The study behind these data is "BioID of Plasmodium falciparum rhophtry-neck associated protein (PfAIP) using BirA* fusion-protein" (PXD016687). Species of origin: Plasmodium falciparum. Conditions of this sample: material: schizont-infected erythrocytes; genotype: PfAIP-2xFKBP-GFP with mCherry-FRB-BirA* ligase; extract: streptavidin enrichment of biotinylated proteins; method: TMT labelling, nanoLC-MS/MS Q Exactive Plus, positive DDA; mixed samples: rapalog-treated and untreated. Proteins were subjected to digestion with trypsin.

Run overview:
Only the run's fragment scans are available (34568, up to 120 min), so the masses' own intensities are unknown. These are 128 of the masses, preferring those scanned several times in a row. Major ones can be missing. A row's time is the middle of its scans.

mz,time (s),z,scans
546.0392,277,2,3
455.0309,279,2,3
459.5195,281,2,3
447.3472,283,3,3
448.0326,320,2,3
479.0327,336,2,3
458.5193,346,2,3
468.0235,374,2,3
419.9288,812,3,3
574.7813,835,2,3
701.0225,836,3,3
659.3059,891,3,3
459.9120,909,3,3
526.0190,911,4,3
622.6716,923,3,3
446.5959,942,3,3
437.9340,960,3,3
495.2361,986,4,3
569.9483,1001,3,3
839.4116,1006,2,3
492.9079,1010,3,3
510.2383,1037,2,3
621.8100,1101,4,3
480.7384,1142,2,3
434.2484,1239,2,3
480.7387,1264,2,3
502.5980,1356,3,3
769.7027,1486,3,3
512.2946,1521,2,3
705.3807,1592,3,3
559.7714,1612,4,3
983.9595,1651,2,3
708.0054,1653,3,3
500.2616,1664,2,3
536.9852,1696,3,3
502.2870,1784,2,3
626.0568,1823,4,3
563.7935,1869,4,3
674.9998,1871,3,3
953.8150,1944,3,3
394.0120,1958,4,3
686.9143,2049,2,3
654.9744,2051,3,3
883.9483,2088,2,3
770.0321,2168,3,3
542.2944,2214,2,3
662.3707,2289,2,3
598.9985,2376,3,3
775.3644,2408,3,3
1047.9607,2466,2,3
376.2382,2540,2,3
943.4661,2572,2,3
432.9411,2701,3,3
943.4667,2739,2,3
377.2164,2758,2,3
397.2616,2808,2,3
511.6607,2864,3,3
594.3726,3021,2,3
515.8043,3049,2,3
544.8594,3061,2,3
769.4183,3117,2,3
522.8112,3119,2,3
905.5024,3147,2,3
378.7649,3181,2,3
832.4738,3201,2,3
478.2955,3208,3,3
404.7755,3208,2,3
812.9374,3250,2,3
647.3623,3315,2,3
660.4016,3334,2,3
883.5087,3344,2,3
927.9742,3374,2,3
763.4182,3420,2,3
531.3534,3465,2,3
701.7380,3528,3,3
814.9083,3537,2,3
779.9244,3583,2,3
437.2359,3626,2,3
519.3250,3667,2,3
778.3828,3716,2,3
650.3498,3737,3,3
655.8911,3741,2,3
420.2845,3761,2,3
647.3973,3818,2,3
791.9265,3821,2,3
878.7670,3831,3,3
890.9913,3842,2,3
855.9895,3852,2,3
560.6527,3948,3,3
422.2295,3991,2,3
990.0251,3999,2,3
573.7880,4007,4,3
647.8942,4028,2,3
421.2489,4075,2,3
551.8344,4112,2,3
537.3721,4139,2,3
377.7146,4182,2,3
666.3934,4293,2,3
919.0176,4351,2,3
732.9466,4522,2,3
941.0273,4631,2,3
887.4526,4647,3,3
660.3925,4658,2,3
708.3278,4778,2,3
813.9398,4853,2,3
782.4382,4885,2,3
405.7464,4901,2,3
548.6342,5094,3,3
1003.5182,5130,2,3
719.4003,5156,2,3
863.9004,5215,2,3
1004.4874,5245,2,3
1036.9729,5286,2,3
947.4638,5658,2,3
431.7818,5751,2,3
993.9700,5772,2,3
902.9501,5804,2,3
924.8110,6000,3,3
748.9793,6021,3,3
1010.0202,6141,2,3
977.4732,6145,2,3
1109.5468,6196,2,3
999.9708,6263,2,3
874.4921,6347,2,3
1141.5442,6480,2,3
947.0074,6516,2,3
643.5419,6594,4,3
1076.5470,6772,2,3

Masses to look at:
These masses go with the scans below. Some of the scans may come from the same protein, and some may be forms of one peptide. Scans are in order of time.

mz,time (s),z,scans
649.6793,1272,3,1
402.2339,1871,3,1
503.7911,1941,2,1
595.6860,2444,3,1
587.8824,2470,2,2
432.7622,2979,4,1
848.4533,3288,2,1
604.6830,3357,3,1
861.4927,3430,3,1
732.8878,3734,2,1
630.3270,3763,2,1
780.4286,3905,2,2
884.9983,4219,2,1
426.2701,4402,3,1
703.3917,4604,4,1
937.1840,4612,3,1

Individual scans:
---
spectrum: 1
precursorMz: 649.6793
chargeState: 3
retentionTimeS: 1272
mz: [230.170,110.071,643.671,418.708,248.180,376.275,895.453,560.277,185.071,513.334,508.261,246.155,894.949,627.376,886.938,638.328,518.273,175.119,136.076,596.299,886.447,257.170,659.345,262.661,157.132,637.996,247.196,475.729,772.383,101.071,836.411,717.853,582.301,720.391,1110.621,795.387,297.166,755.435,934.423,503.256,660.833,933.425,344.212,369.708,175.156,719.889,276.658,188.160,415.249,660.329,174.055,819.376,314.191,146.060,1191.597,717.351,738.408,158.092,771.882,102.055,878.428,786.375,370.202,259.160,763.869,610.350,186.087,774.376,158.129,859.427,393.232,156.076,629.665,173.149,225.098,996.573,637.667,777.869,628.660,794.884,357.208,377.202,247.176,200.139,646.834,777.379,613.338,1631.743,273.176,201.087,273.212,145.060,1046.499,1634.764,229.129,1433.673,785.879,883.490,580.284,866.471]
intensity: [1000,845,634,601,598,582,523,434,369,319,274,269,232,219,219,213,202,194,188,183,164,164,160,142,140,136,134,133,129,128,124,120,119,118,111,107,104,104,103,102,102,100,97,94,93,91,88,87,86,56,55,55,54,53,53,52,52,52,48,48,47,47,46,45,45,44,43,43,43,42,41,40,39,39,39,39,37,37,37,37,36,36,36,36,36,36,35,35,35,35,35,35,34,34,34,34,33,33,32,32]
Ion assignments: 376.275 -> y1, 513.334 -> y2, 257.170 -> y2++, 627.376 -> y3, 314.191 -> y3++, 755.435 -> y4, 883.490 -> y5, 996.573 -> y6, 1110.621 -> y7, 719.889 -> y10++, 393.232 -> b1, 508.261 -> b2, 836.411 -> b5, 418.708 -> b5++, 475.729 -> b6++, 1191.597 -> b8, 596.299 -> b8++, 660.329 -> b9++, 717.351 -> b10++, 785.879 -> b11++, 610.350 -> y3-NH3, 738.408 -> y4-NH3, 369.708 -> y4-NH3++, 866.471 -> y5-NH3, 819.376 -> b5-NH3, 933.425 -> b6-NH3, 1046.499 -> b7-NH3, 643.671 -> parent-NH3+++, 101.071 -> Q immonium, 110.071 -> H immonium, 136.076 -> Y immonium, 230.170 -> whole tag, 660.833 -> b9++ M+1, 717.853 -> b10++ M+1, 720.391 -> y10++ M+1, 786.375 -> b11++ M+1, 934.423 -> b6-NH3 M+1
Rank 1: (+229.16)-YDRGDNLQQNHK(+229.16) via the M+1 peak (90%)
Source protein: SUZ domain-containing protein, putative (PF3D7_0218200, C6S3B8)

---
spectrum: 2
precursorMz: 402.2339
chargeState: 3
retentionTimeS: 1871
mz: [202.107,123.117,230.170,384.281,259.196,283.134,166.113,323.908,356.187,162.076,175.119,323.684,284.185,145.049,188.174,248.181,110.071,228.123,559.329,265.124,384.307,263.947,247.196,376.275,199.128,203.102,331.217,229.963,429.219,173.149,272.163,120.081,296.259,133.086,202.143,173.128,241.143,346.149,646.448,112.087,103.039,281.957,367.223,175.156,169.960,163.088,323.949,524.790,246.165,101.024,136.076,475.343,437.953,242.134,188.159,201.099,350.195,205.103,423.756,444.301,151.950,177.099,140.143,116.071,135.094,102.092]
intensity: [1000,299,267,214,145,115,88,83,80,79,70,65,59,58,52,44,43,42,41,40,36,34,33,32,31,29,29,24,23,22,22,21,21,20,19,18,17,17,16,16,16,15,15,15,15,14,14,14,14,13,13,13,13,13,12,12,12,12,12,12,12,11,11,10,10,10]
Ion assignments: 175.119 -> y1, 166.113 -> y2++, 323.684 -> y5++, 331.217 -> b1, 444.301 -> b2, 559.329 -> b3, 429.219 -> y3-NH3, 112.087 -> R-NH3 immonium, 230.170 -> whole tag
Rank 1: (+229.16)-TLDSIDRR (45%); else something else (55%)
Source protein: Vacuolar protein sorting-associated protein 53, putative (PF3D7_0727000, Q8IBI7), if the peptide is right

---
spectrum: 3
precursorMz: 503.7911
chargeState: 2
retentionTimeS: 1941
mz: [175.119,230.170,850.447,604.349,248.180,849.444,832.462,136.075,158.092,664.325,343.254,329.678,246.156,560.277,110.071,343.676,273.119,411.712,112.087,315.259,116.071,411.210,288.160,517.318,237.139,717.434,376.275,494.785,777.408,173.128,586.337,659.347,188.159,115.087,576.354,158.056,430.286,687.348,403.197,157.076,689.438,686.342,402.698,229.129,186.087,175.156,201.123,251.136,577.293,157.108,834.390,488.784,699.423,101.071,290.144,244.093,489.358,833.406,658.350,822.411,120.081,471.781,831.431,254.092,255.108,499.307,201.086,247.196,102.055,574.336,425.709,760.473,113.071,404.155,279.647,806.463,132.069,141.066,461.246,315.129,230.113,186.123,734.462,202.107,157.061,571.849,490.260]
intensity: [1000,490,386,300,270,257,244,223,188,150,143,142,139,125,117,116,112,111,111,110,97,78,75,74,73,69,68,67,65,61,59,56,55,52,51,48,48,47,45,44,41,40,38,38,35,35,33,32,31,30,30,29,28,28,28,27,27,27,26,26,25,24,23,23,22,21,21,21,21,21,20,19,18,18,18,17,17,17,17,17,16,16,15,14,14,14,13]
Ion assignments: 175.119 -> y1, 290.144 -> y2, 490.260 -> y4, 577.293 -> y5, 664.325 -> y6, 343.254 -> b1, 430.286 -> b2, 517.318 -> b3, 604.349 -> b4, 717.434 -> b5, 832.462 -> b6, 157.108 -> y1-H2O, 158.092 -> y1-NH3, 273.119 -> y2-NH3, 499.307 -> b3-H2O, 586.337 -> b4-H2O, 699.423 -> b5-H2O, 315.259 -> a1, 576.354 -> a4, 689.438 -> a5, 494.785 -> parent-H2O++, 112.087 -> R-NH3 immonium, 230.170 -> whole tag
Rank 1: (+229.16)-ISSSIDR (99%)
Source protein: Myosin PfM-C (Q9U3U8)

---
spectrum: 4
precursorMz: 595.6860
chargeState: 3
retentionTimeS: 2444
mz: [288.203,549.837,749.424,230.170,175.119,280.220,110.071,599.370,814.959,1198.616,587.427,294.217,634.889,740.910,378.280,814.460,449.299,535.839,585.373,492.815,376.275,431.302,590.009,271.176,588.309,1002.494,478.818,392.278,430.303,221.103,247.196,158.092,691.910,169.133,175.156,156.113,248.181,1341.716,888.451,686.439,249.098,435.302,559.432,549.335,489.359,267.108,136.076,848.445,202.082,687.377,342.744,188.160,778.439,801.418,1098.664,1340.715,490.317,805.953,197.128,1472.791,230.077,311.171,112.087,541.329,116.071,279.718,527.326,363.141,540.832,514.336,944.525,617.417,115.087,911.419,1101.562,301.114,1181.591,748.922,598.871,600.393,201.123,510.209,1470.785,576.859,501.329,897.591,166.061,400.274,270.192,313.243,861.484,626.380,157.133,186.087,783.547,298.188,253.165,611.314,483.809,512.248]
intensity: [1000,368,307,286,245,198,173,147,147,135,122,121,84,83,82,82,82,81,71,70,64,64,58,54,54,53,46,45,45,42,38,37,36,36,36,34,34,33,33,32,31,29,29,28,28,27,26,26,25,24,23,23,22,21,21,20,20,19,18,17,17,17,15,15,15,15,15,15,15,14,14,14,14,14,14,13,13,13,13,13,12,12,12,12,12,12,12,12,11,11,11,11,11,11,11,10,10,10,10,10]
Ion assignments: 175.119 -> y1, 288.203 -> y2, 588.309 -> y5, 687.377 -> y6, 801.418 -> y7, 888.451 -> y8, 1002.494 -> y9, 1101.562 -> y10, 1198.616 -> y11, 587.427 -> b1, 294.217 -> b1++, 342.744 -> b2++, 783.547 -> b3, 392.278 -> b3++, 897.591 -> b4, 449.299 -> b4++, 492.815 -> b5++, 1098.664 -> b6, 549.837 -> b6++, 599.370 -> b7++, 634.889 -> b8++, 691.910 -> b9++, 749.424 -> b10++, 158.092 -> y1-NH3, 270.192 -> y2-H2O, 271.176 -> y2-NH3, 1181.591 -> y11-NH3, 483.809 -> b5-H2O++, 540.832 -> b6-H2O++, 626.380 -> b8-NH3++, 740.910 -> b10-NH3++, 559.432 -> a1, 590.009 -> parent-NH3+++, 169.133 -> PV-CO internal, 186.087 -> AN internal, 197.128 -> PV internal, 202.082 -> NS internal, 230.077 -> ND internal, 301.114 -> AND internal, 311.171 -> PVN internal, 512.248 -> PVNSN internal, 611.314 -> PVNSNV internal, 112.087 -> R-NH3 immonium, 230.170 -> whole tag, 541.329 -> b6-H2O++ M+1
Rank 1: (+229.16)-K(+229.16)PVNSNVANDIR (99%)
Source protein: Myosin PfM-C (Q9U3U8)

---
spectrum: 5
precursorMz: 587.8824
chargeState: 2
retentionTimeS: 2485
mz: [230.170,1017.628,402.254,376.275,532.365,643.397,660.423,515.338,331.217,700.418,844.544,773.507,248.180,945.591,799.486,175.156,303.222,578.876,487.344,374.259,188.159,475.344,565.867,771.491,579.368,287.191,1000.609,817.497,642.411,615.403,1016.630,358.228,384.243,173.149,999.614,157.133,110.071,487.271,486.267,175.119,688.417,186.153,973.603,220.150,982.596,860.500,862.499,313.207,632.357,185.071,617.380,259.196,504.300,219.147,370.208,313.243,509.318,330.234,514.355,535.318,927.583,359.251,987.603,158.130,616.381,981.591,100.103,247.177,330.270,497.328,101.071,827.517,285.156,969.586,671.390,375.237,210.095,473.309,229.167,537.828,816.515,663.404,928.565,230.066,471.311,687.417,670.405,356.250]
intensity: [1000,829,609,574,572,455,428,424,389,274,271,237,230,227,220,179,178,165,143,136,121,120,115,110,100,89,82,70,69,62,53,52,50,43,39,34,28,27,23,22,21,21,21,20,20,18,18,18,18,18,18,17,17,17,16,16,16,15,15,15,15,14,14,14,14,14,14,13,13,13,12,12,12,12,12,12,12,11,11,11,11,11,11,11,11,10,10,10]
Ion assignments: 376.275 -> y1, 475.344 -> y2, 532.365 -> y3, 660.423 -> y4, 773.507 -> y5, 844.544 -> y6, 331.217 -> b1, 402.254 -> b2, 515.338 -> b3, 643.397 -> b4, 700.418 -> b5, 799.486 -> b6, 359.251 -> y1-NH3, 514.355 -> y3-H2O, 642.411 -> y4-H2O, 827.517 -> y6-NH3, 384.243 -> b2-H2O, 497.328 -> b3-H2O, 303.222 -> a1, 374.259 -> a2, 487.344 -> a3, 615.403 -> a4, 771.491 -> a6, 578.876 -> parent-H2O++, 579.368 -> parent-NH3++, 285.156 -> QGV internal, 370.208 -> AIQG internal, 101.071 -> Q immonium, 230.170 -> whole tag
Rank 1: (+229.16)-TAIQGVK(+229.16) (99%)
Source protein: 60S ribosomal protein L34 (PF3D7_0710600, Q8IBY4)

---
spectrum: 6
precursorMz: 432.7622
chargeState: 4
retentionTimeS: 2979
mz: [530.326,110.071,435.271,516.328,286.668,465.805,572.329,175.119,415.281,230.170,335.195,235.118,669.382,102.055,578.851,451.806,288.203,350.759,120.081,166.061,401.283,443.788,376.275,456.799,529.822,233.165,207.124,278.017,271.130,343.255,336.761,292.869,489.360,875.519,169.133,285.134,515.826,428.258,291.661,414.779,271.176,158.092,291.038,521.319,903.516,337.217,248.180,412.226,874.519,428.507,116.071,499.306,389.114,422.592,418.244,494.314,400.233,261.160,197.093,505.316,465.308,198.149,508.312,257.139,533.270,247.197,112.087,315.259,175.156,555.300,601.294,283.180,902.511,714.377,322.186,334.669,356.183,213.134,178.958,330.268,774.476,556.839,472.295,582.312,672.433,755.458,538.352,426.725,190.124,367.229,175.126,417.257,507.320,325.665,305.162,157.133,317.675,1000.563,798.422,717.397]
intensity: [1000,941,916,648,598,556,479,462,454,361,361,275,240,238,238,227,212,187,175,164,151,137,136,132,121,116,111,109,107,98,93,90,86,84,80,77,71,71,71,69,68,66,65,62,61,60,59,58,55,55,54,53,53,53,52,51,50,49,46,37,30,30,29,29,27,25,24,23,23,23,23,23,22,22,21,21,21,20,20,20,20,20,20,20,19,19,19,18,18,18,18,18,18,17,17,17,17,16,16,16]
Ion assignments: 175.119 -> y1, 288.203 -> y2, 435.271 -> y3, 572.329 -> y4, 286.668 -> y4++, 669.382 -> y5, 335.195 -> y5++, 798.422 -> y6, 343.255 -> b1, 350.759 -> b2++, 415.281 -> b3++, 465.805 -> b4++, 530.326 -> b5++, 578.851 -> b6++, 158.092 -> y1-NH3, 271.176 -> y2-NH3, 417.257 -> y3-H2O, 418.244 -> y3-NH3, 555.300 -> y4-NH3, 456.799 -> b4-H2O++, 521.319 -> b5-H2O++, 315.259 -> a1, 428.258 -> parent-H2O++++, 428.507 -> parent-NH3++++, 207.124 -> PH-CO internal, 233.165 -> FI-CO internal, 235.118 -> PH internal, 257.139 -> HF-CO internal, 261.160 -> FI internal, 285.134 -> HF internal, 717.397 -> K(+229.16)ETE internal, 102.055 -> E immonium, 110.071 -> H immonium, 112.087 -> R-NH3 immonium, 120.081 -> F immonium, 230.170 -> whole tag
Rank 1: (+229.16)-IK(+229.16)ETEPHFIR (98%)
Source protein: Myosin PfM-C (Q9U3U8)

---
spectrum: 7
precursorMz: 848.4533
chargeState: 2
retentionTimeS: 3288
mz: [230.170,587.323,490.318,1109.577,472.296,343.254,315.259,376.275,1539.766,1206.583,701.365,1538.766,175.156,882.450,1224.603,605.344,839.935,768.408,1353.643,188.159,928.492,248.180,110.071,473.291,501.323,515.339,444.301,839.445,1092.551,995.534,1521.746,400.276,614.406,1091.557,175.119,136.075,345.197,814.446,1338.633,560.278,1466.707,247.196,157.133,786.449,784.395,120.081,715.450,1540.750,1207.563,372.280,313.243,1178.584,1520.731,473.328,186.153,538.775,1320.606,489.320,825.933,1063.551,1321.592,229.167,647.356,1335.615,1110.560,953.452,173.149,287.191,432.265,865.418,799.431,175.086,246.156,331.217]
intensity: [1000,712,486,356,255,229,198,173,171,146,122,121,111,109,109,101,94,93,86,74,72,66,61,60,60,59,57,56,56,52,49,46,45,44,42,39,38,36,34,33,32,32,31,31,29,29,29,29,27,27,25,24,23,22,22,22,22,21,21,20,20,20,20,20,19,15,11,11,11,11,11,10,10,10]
Ion assignments: 376.275 -> y1, 490.318 -> y2, 605.344 -> y3, 768.408 -> y4, 882.450 -> y5, 995.534 -> y6, 1109.577 -> y7, 1224.603 -> y8, 1353.643 -> y9, 343.254 -> b1, 472.296 -> b2, 587.323 -> b3, 701.365 -> b4, 814.446 -> b5, 928.492 -> b6, 1091.557 -> b7, 1206.583 -> b8, 473.291 -> y2-NH3, 865.418 -> y5-NH3, 1092.551 -> y7-NH3, 315.259 -> a1, 444.301 -> a2, 786.449 -> a5, 1178.584 -> a8, 839.445 -> parent-H2O++, 839.935 -> parent-NH3++, 136.075 -> Y immonium, 230.170 -> whole tag
Rank 1: (+229.16)-IEN(+0.98)NINYDNK(+229.16) (99%)
Source protein: Myosin PfM-C (Q9U3U8)

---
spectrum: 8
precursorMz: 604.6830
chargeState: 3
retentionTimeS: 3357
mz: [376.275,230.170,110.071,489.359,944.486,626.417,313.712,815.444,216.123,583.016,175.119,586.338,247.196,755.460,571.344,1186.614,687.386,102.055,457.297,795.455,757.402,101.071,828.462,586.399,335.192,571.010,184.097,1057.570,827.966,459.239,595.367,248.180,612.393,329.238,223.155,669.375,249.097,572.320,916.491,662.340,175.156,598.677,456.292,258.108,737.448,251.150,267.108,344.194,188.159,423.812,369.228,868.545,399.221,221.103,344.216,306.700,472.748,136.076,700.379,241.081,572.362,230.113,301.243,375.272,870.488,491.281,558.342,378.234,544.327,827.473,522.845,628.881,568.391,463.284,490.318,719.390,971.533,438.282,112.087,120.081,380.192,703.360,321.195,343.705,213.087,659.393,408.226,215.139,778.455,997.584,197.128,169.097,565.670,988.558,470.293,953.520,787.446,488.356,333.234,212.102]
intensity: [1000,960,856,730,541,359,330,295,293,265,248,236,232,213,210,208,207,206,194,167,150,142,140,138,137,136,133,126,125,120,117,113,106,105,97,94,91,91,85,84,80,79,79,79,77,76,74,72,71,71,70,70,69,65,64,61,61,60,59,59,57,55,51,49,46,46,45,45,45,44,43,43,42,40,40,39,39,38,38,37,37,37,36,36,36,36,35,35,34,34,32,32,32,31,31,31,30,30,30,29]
Ion assignments: 376.275 -> y1, 489.359 -> y2, 626.417 -> y3, 313.712 -> y3++, 755.460 -> y4, 378.234 -> y4++, 868.545 -> y5, 997.584 -> y6, 329.238 -> b1, 457.297 -> b2, 586.338 -> b3, 687.386 -> b4, 815.444 -> b5, 944.486 -> b6, 1057.570 -> b7, 1186.614 -> b8, 662.340 -> b9++, 737.448 -> y4-H2O, 369.228 -> y4-H2O++, 669.375 -> b4-H2O, 301.243 -> a1, 558.342 -> a3, 659.393 -> a4, 787.446 -> a5, 916.491 -> a6, 598.677 -> parent-H2O+++, 212.102 -> TQ-H2O internal, 223.155 -> HI-CO internal, 230.113 -> TQ internal, 249.097 -> EH-H2O internal, 251.150 -> HI internal, 258.108 -> QE internal, 267.108 -> EH internal, 380.192 -> IEH internal, 101.071 -> Q immonium, 102.055 -> E immonium, 110.071 -> H immonium, 230.170 -> whole tag
Rank 1: (+229.16)-VQETQEIEHIK(+229.16) (99%)
Source protein: Vacuolar protein sorting-associated protein 53, putative (PF3D7_0727000, Q8IBI7)

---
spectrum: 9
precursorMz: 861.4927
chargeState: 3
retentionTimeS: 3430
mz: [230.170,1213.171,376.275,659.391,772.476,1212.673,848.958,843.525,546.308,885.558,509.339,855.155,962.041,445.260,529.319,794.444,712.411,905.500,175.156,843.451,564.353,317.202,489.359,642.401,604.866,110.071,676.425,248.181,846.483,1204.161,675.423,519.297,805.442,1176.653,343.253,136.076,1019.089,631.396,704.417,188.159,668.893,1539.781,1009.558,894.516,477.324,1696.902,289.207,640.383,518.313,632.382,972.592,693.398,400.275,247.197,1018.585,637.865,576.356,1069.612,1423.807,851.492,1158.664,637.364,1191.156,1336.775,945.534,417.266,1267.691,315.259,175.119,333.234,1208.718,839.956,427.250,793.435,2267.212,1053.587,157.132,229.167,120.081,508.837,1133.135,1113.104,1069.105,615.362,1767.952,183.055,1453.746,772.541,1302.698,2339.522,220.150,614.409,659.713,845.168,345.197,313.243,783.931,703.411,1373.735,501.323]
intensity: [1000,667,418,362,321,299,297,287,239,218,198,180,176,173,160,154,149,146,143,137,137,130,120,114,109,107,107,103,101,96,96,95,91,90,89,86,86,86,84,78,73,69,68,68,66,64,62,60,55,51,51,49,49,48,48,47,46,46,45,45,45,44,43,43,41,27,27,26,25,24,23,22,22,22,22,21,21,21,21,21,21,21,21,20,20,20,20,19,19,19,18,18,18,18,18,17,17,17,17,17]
Ion assignments: 376.275 -> y1, 477.324 -> y2, 564.353 -> y3, 693.398 -> y4, 794.444 -> y5, 576.356 -> y6++, 1208.718 -> y7, 604.866 -> y7++, 640.383 -> y8++, 1336.775 -> y9, 668.893 -> y9++, 1423.807 -> y10, 712.411 -> y10++, 805.442 -> y12++, 1696.902 -> y13, 848.958 -> y13++, 905.500 -> y14++, 962.041 -> y15++, 1018.585 -> y16++, 1069.105 -> y17++, 1133.135 -> y18++, 317.202 -> b1, 445.260 -> b2, 546.308 -> b3, 659.391 -> b4, 772.476 -> b5, 885.558 -> b6, 972.592 -> b7, 1158.664 -> b9, 1302.698 -> b11, 1373.735 -> b12, 894.516 -> b14++, 1009.558 -> b16++, 703.411 -> y10-H2O++, 839.956 -> y13-H2O++, 427.250 -> b2-H2O, 289.207 -> a1, 417.266 -> a2, 518.313 -> a3, 631.396 -> a4, 855.155 -> parent-H2O+++, 230.170 -> whole tag, 1019.089 -> y16++ M+1, 1069.612 -> y17++ M+1
Rank 1: (+229.16)-SQTILISGESGAGK(+229.16)TESTK(+229.16) via the M+1 peak (99%)
Source protein: Myosin PfM-C (Q9U3U8)

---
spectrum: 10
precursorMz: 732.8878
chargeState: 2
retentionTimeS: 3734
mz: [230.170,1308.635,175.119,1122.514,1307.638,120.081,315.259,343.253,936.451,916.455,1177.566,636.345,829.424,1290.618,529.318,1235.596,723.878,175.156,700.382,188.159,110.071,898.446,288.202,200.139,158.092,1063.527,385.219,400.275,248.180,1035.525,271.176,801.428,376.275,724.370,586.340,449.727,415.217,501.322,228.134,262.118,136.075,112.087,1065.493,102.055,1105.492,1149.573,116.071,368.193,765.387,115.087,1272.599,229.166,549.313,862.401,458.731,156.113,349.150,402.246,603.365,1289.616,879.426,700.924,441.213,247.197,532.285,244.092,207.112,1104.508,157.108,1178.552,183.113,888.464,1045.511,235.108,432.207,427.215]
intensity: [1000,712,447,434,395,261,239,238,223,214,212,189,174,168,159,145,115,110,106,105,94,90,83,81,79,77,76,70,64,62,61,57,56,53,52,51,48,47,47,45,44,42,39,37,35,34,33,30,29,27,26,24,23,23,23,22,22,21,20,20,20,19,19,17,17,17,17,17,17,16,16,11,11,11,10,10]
Ion assignments: 175.119 -> y1, 288.202 -> y2, 402.246 -> y3, 549.313 -> y4, 636.345 -> y5, 765.387 -> y6, 879.426 -> y7, 936.451 -> y8, 1065.493 -> y9, 1122.514 -> y10, 343.253 -> b1, 400.275 -> b2, 529.318 -> b3, 586.340 -> b4, 700.382 -> b5, 829.424 -> b6, 916.455 -> b7, 1063.527 -> b8, 1177.566 -> b9, 157.108 -> y1-H2O, 158.092 -> y1-NH3, 271.176 -> y2-NH3, 385.219 -> y3-NH3, 532.285 -> y4-NH3, 862.401 -> y7-NH3, 1104.508 -> y10-H2O, 1105.492 -> y10-NH3, 898.446 -> b7-H2O, 1045.511 -> b8-H2O, 315.259 -> a1, 501.322 -> a3, 801.428 -> a6, 888.464 -> a7, 1035.525 -> a8, 1149.573 -> a9, 723.878 -> parent-H2O++, 724.370 -> parent-NH3++, 200.139 -> NI-CO internal, 207.112 -> SF-CO internal, 228.134 -> NI internal, 235.108 -> SF internal, 244.092 -> NE internal, 262.118 -> FN internal, 349.150 -> SFN internal, 102.055 -> E immonium, 112.087 -> R-NH3 immonium, 120.081 -> F immonium, 230.170 -> whole tag
Rank 1: (+229.16)-IGEGNESFNIR (99%)
Source protein: Mediator of RNA polymerase II transcription subunit 18, putative (PF3D7_1213200, Q8I5S3)

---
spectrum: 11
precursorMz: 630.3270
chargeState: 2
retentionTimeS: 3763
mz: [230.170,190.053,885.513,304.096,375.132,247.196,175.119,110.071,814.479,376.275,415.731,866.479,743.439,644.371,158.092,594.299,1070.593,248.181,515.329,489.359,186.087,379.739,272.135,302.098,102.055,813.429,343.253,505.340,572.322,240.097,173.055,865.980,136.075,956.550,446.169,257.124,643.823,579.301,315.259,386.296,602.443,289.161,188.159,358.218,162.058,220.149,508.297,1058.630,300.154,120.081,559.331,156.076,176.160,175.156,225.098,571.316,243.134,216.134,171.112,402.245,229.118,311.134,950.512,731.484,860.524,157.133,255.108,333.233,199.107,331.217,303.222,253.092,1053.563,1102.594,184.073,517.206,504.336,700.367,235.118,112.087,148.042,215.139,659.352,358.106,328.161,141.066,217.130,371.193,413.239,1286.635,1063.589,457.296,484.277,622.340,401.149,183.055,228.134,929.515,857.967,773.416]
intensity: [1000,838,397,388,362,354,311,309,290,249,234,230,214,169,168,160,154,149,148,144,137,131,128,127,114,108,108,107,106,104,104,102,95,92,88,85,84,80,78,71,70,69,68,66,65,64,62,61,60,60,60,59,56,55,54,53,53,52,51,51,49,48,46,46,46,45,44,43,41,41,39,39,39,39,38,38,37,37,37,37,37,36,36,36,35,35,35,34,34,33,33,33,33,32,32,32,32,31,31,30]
Ion assignments: 175.119 -> y1, 289.161 -> y2, 402.245 -> y3, 515.329 -> y4, 644.371 -> y5, 743.439 -> y6, 814.479 -> y7, 885.513 -> y8, 956.550 -> y9, 1070.593 -> y10, 190.053 -> b1, 304.096 -> b2, 375.132 -> b3, 446.169 -> b4, 517.206 -> b5, 158.092 -> y1-NH3, 272.135 -> y2-NH3, 1053.563 -> y10-NH3, 240.097 -> b2-CH4SO, 311.134 -> b3-CH4SO, 358.106 -> b3-NH3, 162.058 -> a1, 257.124 -> NAA internal, 300.154 -> AVE internal, 328.161 -> NAAA internal, 371.193 -> AAVE internal, 413.239 -> AVEL internal, 102.055 -> E immonium, 112.087 -> R-NH3 immonium
Rank 1: (+42.01)-M(+15.99)NAAAVELINR (99%)
Source protein: ADP-ribosylation factor GTPase-activating protein (PF3D7_1244600, Q8I4Y5)

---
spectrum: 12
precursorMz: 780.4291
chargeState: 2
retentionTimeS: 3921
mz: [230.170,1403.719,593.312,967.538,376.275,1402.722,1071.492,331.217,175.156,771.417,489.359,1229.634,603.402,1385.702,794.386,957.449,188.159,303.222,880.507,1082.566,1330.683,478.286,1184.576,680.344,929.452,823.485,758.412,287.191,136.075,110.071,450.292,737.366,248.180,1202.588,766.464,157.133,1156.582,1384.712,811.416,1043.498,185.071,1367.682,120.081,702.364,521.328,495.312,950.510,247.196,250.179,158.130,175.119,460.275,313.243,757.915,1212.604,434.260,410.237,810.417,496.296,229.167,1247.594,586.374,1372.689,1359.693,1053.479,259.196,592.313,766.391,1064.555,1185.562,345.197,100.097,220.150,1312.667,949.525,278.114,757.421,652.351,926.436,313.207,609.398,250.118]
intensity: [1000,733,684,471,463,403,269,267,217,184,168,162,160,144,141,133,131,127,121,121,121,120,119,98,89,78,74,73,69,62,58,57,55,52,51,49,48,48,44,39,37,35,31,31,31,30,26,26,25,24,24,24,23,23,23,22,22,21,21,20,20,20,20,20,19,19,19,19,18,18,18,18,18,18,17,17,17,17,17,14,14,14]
Ion assignments: 376.275 -> y1, 489.359 -> y2, 603.402 -> y3, 766.464 -> y4, 823.485 -> y5, 880.507 -> y6, 967.538 -> y7, 1082.566 -> y8, 1229.634 -> y9, 331.217 -> b1, 478.286 -> b2, 593.312 -> b3, 680.344 -> b4, 737.366 -> b5, 794.386 -> b6, 957.449 -> b7, 1071.492 -> b8, 1184.576 -> b9, 586.374 -> y3-NH3, 949.525 -> y7-H2O, 950.510 -> y7-NH3, 1064.555 -> y8-H2O, 1212.604 -> y9-NH3, 460.275 -> b2-H2O, 1053.479 -> b8-H2O, 303.222 -> a1, 450.292 -> a2, 652.351 -> a4, 766.391 -> a6, 929.452 -> a7, 1043.498 -> a8, 1156.582 -> a9, 771.417 -> parent-H2O++, 250.118 -> YN-CO internal, 278.114 -> YN internal, 120.081 -> F immonium, 136.075 -> Y immonium, 230.170 -> whole tag
Rank 1: (+229.16)-TFDSGGYNLK(+229.16) (99%)
Source protein: Leucine aminopeptidase (LAP, Q8IL11)

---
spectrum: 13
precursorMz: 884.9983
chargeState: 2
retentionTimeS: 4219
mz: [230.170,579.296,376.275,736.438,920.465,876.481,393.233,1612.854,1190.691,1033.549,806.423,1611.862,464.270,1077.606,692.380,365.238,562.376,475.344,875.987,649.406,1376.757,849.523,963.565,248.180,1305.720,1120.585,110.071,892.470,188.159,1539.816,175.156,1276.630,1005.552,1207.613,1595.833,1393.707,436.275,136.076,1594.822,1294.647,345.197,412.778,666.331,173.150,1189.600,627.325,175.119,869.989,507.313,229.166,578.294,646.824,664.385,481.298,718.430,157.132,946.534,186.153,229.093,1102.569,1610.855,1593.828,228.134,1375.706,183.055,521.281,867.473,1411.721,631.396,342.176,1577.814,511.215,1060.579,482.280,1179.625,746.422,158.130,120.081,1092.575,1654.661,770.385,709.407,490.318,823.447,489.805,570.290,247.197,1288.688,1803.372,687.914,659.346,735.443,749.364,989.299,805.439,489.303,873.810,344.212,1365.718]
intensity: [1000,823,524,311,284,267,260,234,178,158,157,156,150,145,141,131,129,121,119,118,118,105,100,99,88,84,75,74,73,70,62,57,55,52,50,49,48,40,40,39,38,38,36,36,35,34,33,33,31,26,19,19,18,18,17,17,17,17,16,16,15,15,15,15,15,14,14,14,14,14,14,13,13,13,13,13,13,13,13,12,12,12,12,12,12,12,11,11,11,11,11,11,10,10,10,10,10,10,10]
Ion assignments: 376.275 -> y1, 475.344 -> y2, 562.376 -> y3, 649.406 -> y4, 736.438 -> y5, 849.523 -> y6, 963.565 -> y7, 1077.606 -> y8, 1190.691 -> y9, 1305.720 -> y10, 1376.757 -> y11, 393.233 -> b1, 464.270 -> b2, 579.296 -> b3, 692.380 -> b4, 806.423 -> b5, 920.465 -> b6, 1033.549 -> b7, 1120.585 -> b8, 1207.613 -> b9, 1294.647 -> b10, 1393.707 -> b11, 631.396 -> y4-H2O, 718.430 -> y5-H2O, 946.534 -> y7-NH3, 1060.579 -> y8-NH3, 1288.688 -> y10-NH3, 1102.569 -> b8-H2O, 1189.600 -> b9-H2O, 1276.630 -> b10-H2O, 1375.706 -> b11-H2O, 365.238 -> a1, 436.275 -> a2, 664.385 -> a4, 892.470 -> a6, 1005.552 -> a7, 1179.625 -> a9, 1365.718 -> a11, 875.987 -> parent-H2O++, 876.481 -> parent-NH3++, 228.134 -> IN internal, 229.093 -> NN internal, 342.176 -> INN internal, 136.076 -> Y immonium, 230.170 -> whole tag
Rank 1: (+229.16)-YADINNISSSVK(+229.16) (99%)
Source protein: Leucine aminopeptidase (LAP, Q8IL11)

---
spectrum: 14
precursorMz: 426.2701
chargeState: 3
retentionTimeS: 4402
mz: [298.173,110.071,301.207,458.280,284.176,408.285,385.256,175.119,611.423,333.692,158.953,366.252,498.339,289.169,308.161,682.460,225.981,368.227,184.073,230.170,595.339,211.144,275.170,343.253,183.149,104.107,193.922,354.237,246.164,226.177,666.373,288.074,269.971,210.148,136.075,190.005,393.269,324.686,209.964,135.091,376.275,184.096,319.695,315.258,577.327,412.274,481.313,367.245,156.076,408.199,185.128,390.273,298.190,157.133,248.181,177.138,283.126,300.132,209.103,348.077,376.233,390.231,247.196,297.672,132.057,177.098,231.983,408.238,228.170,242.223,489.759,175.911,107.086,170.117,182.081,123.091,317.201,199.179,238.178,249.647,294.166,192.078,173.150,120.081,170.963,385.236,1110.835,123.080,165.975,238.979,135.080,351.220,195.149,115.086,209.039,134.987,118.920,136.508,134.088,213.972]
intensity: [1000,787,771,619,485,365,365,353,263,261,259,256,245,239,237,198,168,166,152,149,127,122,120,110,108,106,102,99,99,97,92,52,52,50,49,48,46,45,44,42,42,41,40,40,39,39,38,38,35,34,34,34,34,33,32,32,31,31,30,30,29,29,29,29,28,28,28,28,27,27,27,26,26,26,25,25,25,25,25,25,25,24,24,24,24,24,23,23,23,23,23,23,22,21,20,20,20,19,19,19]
Ion assignments: 175.119 -> y1, 385.256 -> y3, 498.339 -> y4, 611.423 -> y5, 682.460 -> y6, 343.253 -> b1, 458.280 -> b2, 595.339 -> b3, 298.173 -> b3++, 666.373 -> b4, 333.692 -> b4++, 390.231 -> b5++, 367.245 -> y3-H2O, 368.227 -> y3-NH3, 481.313 -> y4-NH3, 577.327 -> b3-H2O, 289.169 -> b3-H2O++, 324.686 -> b4-H2O++, 315.258 -> a1, 157.133 -> AL-CO internal, 183.149 -> LP-CO internal, 185.128 -> AL internal, 209.103 -> HA internal, 211.144 -> LP internal, 110.071 -> H immonium, 230.170 -> whole tag
Rank 1: (+229.16)-IN(+0.98)HALLPIR (99%)
Source protein: Myosin PfM-C (Q9U3U8)

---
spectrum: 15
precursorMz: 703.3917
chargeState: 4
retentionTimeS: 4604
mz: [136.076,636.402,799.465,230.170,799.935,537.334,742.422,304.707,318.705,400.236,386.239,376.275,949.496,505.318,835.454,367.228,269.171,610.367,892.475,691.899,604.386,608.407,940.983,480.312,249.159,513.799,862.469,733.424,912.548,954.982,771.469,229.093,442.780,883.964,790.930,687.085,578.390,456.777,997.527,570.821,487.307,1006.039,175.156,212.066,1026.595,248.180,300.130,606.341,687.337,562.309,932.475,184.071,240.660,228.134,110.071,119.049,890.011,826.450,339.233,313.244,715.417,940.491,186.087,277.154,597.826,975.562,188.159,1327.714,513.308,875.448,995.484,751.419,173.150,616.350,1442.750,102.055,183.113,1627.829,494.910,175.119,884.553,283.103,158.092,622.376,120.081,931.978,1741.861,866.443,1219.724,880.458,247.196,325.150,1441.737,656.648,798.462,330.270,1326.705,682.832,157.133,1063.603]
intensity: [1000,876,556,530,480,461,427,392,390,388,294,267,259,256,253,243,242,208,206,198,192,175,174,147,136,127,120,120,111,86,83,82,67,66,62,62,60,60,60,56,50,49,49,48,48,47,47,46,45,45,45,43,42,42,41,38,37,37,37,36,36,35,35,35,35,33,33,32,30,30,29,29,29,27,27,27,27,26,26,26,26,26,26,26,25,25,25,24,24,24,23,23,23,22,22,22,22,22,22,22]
Ion assignments: 376.275 -> y1, 505.318 -> y2, 604.386 -> y3, 733.424 -> y4, 862.469 -> y5, 1219.724 -> y6, 610.367 -> y6++, 691.899 -> y7++, 742.422 -> y8++, 799.935 -> y9++, 835.454 -> y10++, 892.475 -> y11++, 949.496 -> y12++, 1006.039 -> y13++, 367.228 -> b1, 480.312 -> b2, 240.660 -> b2++, 537.334 -> b3, 269.171 -> b3++, 636.402 -> b4, 318.705 -> b4++, 799.465 -> b5, 400.236 -> b5++, 912.548 -> b6, 456.777 -> b6++, 1026.595 -> b7, 513.799 -> b7++, 570.821 -> b8++, 606.341 -> b9++, 1326.705 -> b10, 487.307 -> y2-H2O, 715.417 -> y4-H2O, 790.930 -> y9-H2O++, 826.450 -> y10-H2O++, 883.964 -> y11-NH3++, 940.491 -> y12-H2O++, 940.983 -> y12-NH3++, 997.527 -> y13-NH3++, 562.309 -> b8-NH3++, 597.826 -> b9-NH3++, 339.233 -> a1, 608.407 -> a4, 771.469 -> a5, 884.553 -> a6, 158.092 -> NA-CO internal, 186.087 -> NA internal, 228.134 -> IN internal, 229.093 -> NN internal, 249.159 -> YI-CO internal, 277.154 -> YI internal, 300.130 -> NNA internal, 616.350 -> K(+229.16)EE internal, 622.376 -> TYK(+229.16) internal, 751.419 -> TYK(+229.16)E internal, 102.055 -> E immonium, 110.071 -> H immonium, 136.076 -> Y immonium, 230.170 -> whole tag, 1327.714 -> b10 M+1
Rank 1: (+229.16)-HLGVYINNADTYK(+229.16)EEVEK(+229.16) via the M+1 peak (99%)
Source protein: Leucine aminopeptidase (LAP, Q8IL11)

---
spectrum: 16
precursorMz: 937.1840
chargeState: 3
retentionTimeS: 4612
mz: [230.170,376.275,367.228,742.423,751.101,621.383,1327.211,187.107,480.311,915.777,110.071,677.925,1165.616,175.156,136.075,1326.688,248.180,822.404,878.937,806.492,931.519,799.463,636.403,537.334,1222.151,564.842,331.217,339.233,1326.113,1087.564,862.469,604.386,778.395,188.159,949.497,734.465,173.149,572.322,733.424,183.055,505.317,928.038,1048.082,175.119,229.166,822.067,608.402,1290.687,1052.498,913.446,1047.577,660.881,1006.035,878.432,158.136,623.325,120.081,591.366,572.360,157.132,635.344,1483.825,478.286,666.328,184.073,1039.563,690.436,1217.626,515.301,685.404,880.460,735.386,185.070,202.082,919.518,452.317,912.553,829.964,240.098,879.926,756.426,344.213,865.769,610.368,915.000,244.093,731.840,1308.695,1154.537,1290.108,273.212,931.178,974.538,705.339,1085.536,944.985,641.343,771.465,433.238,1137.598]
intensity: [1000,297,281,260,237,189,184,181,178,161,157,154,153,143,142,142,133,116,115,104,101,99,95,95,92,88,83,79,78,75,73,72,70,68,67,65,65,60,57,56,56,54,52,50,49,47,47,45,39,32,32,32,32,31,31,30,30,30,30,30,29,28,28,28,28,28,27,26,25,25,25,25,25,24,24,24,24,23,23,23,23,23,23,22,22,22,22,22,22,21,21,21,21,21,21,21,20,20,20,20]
Ion assignments: 376.275 -> y1, 505.317 -> y2, 604.386 -> y3, 733.424 -> y4, 862.469 -> y5, 610.368 -> y6++, 1483.825 -> y8, 742.423 -> y8++, 949.497 -> y12++, 1006.035 -> y13++, 1087.564 -> y14++, 1165.616 -> y16++, 1222.151 -> y17++, 367.228 -> b1, 480.311 -> b2, 537.334 -> b3, 636.403 -> b4, 799.463 -> b5, 912.553 -> b6, 1326.688 -> b10, 974.538 -> b13++, 1217.626 -> b17++, 1308.695 -> b10-H2O, 339.233 -> a1, 452.317 -> a2, 608.402 -> a4, 771.465 -> a5, 931.178 -> parent-H2O+++, 110.071 -> H immonium, 136.075 -> Y immonium, 230.170 -> whole tag
Rank 1: (+229.16)-HLGVYINNADTYK(+229.16)EEVEK(+229.16) (99%)
Source protein: Leucine aminopeptidase (LAP, Q8IL11)

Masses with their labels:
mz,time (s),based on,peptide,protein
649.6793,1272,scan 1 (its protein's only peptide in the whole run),(+229.16)-YDRGDNLQQNHK(+229.16) via the M+1 peak,"SUZ domain-containing protein, putative (C6S3B8) (rests on one peptide)"
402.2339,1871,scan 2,(+229.16)-TLDSIDRR (only a guess),"Vacuolar protein sorting-associated protein 53, putative (Q8IBI7), if the peptide is right"
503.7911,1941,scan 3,(+229.16)-ISSSIDR,Myosin PfM-C (Q9U3U8)
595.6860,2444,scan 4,(+229.16)-K(+229.16)PVNSNVANDIR,Myosin PfM-C (Q9U3U8)
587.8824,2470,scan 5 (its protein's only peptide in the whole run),(+229.16)-TAIQGVK(+229.16),60S ribosomal protein L34 (Q8IBY4) (rests on one peptide)
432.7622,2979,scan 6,(+229.16)-IK(+229.16)ETEPHFIR,Myosin PfM-C (Q9U3U8)
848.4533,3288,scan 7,(+229.16)-IEN(+0.98)NINYDNK(+229.16),Myosin PfM-C (Q9U3U8)
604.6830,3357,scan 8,(+229.16)-VQETQEIEHIK(+229.16),"Vacuolar protein sorting-associated protein 53, putative (Q8IBI7)"
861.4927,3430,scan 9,(+229.16)-SQTILISGESGAGK(+229.16)TESTK(+229.16) via the M+1 peak,Myosin PfM-C (Q9U3U8)
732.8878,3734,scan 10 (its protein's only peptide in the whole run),(+229.16)-IGEGNESFNIR,"Mediator of RNA polymerase II transcription subunit 18, putative (Q8I5S3) (rests on one peptide)"
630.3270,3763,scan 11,(+42.01)-M(+15.99)NAAAVELINR,ADP-ribosylation factor GTPase-activating protein (Q8I4Y5)
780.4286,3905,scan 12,(+229.16)-TFDSGGYNLK(+229.16),LAP
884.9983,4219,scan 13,(+229.16)-YADINNISSSVK(+229.16),LAP
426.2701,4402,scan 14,(+229.16)-IN(+0.98)HALLPIR,Myosin PfM-C (Q9U3U8)
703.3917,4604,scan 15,(+229.16)-HLGVYINNADTYK(+229.16)EEVEK(+229.16) via the M+1 peak,LAP
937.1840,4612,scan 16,(+229.16)-HLGVYINNADTYK(+229.16)EEVEK(+229.16),LAP

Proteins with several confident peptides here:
- Scans 3, 4, 6, 7, 9 and 14: 6 peptides of Myosin PfM-C (Q9U3U8). These scans cover residues 83-101, 391-402, 632-641, 1299-1308, 1845-1851 and 2010-2018 of its 2067 residues.
- Scans 12, 13, 15 and 16: 3 peptides of Leucine aminopeptidase (LAP, Q8IL11). These scans cover residues 266-283, 377-386 and 541-552 of its 605 residues.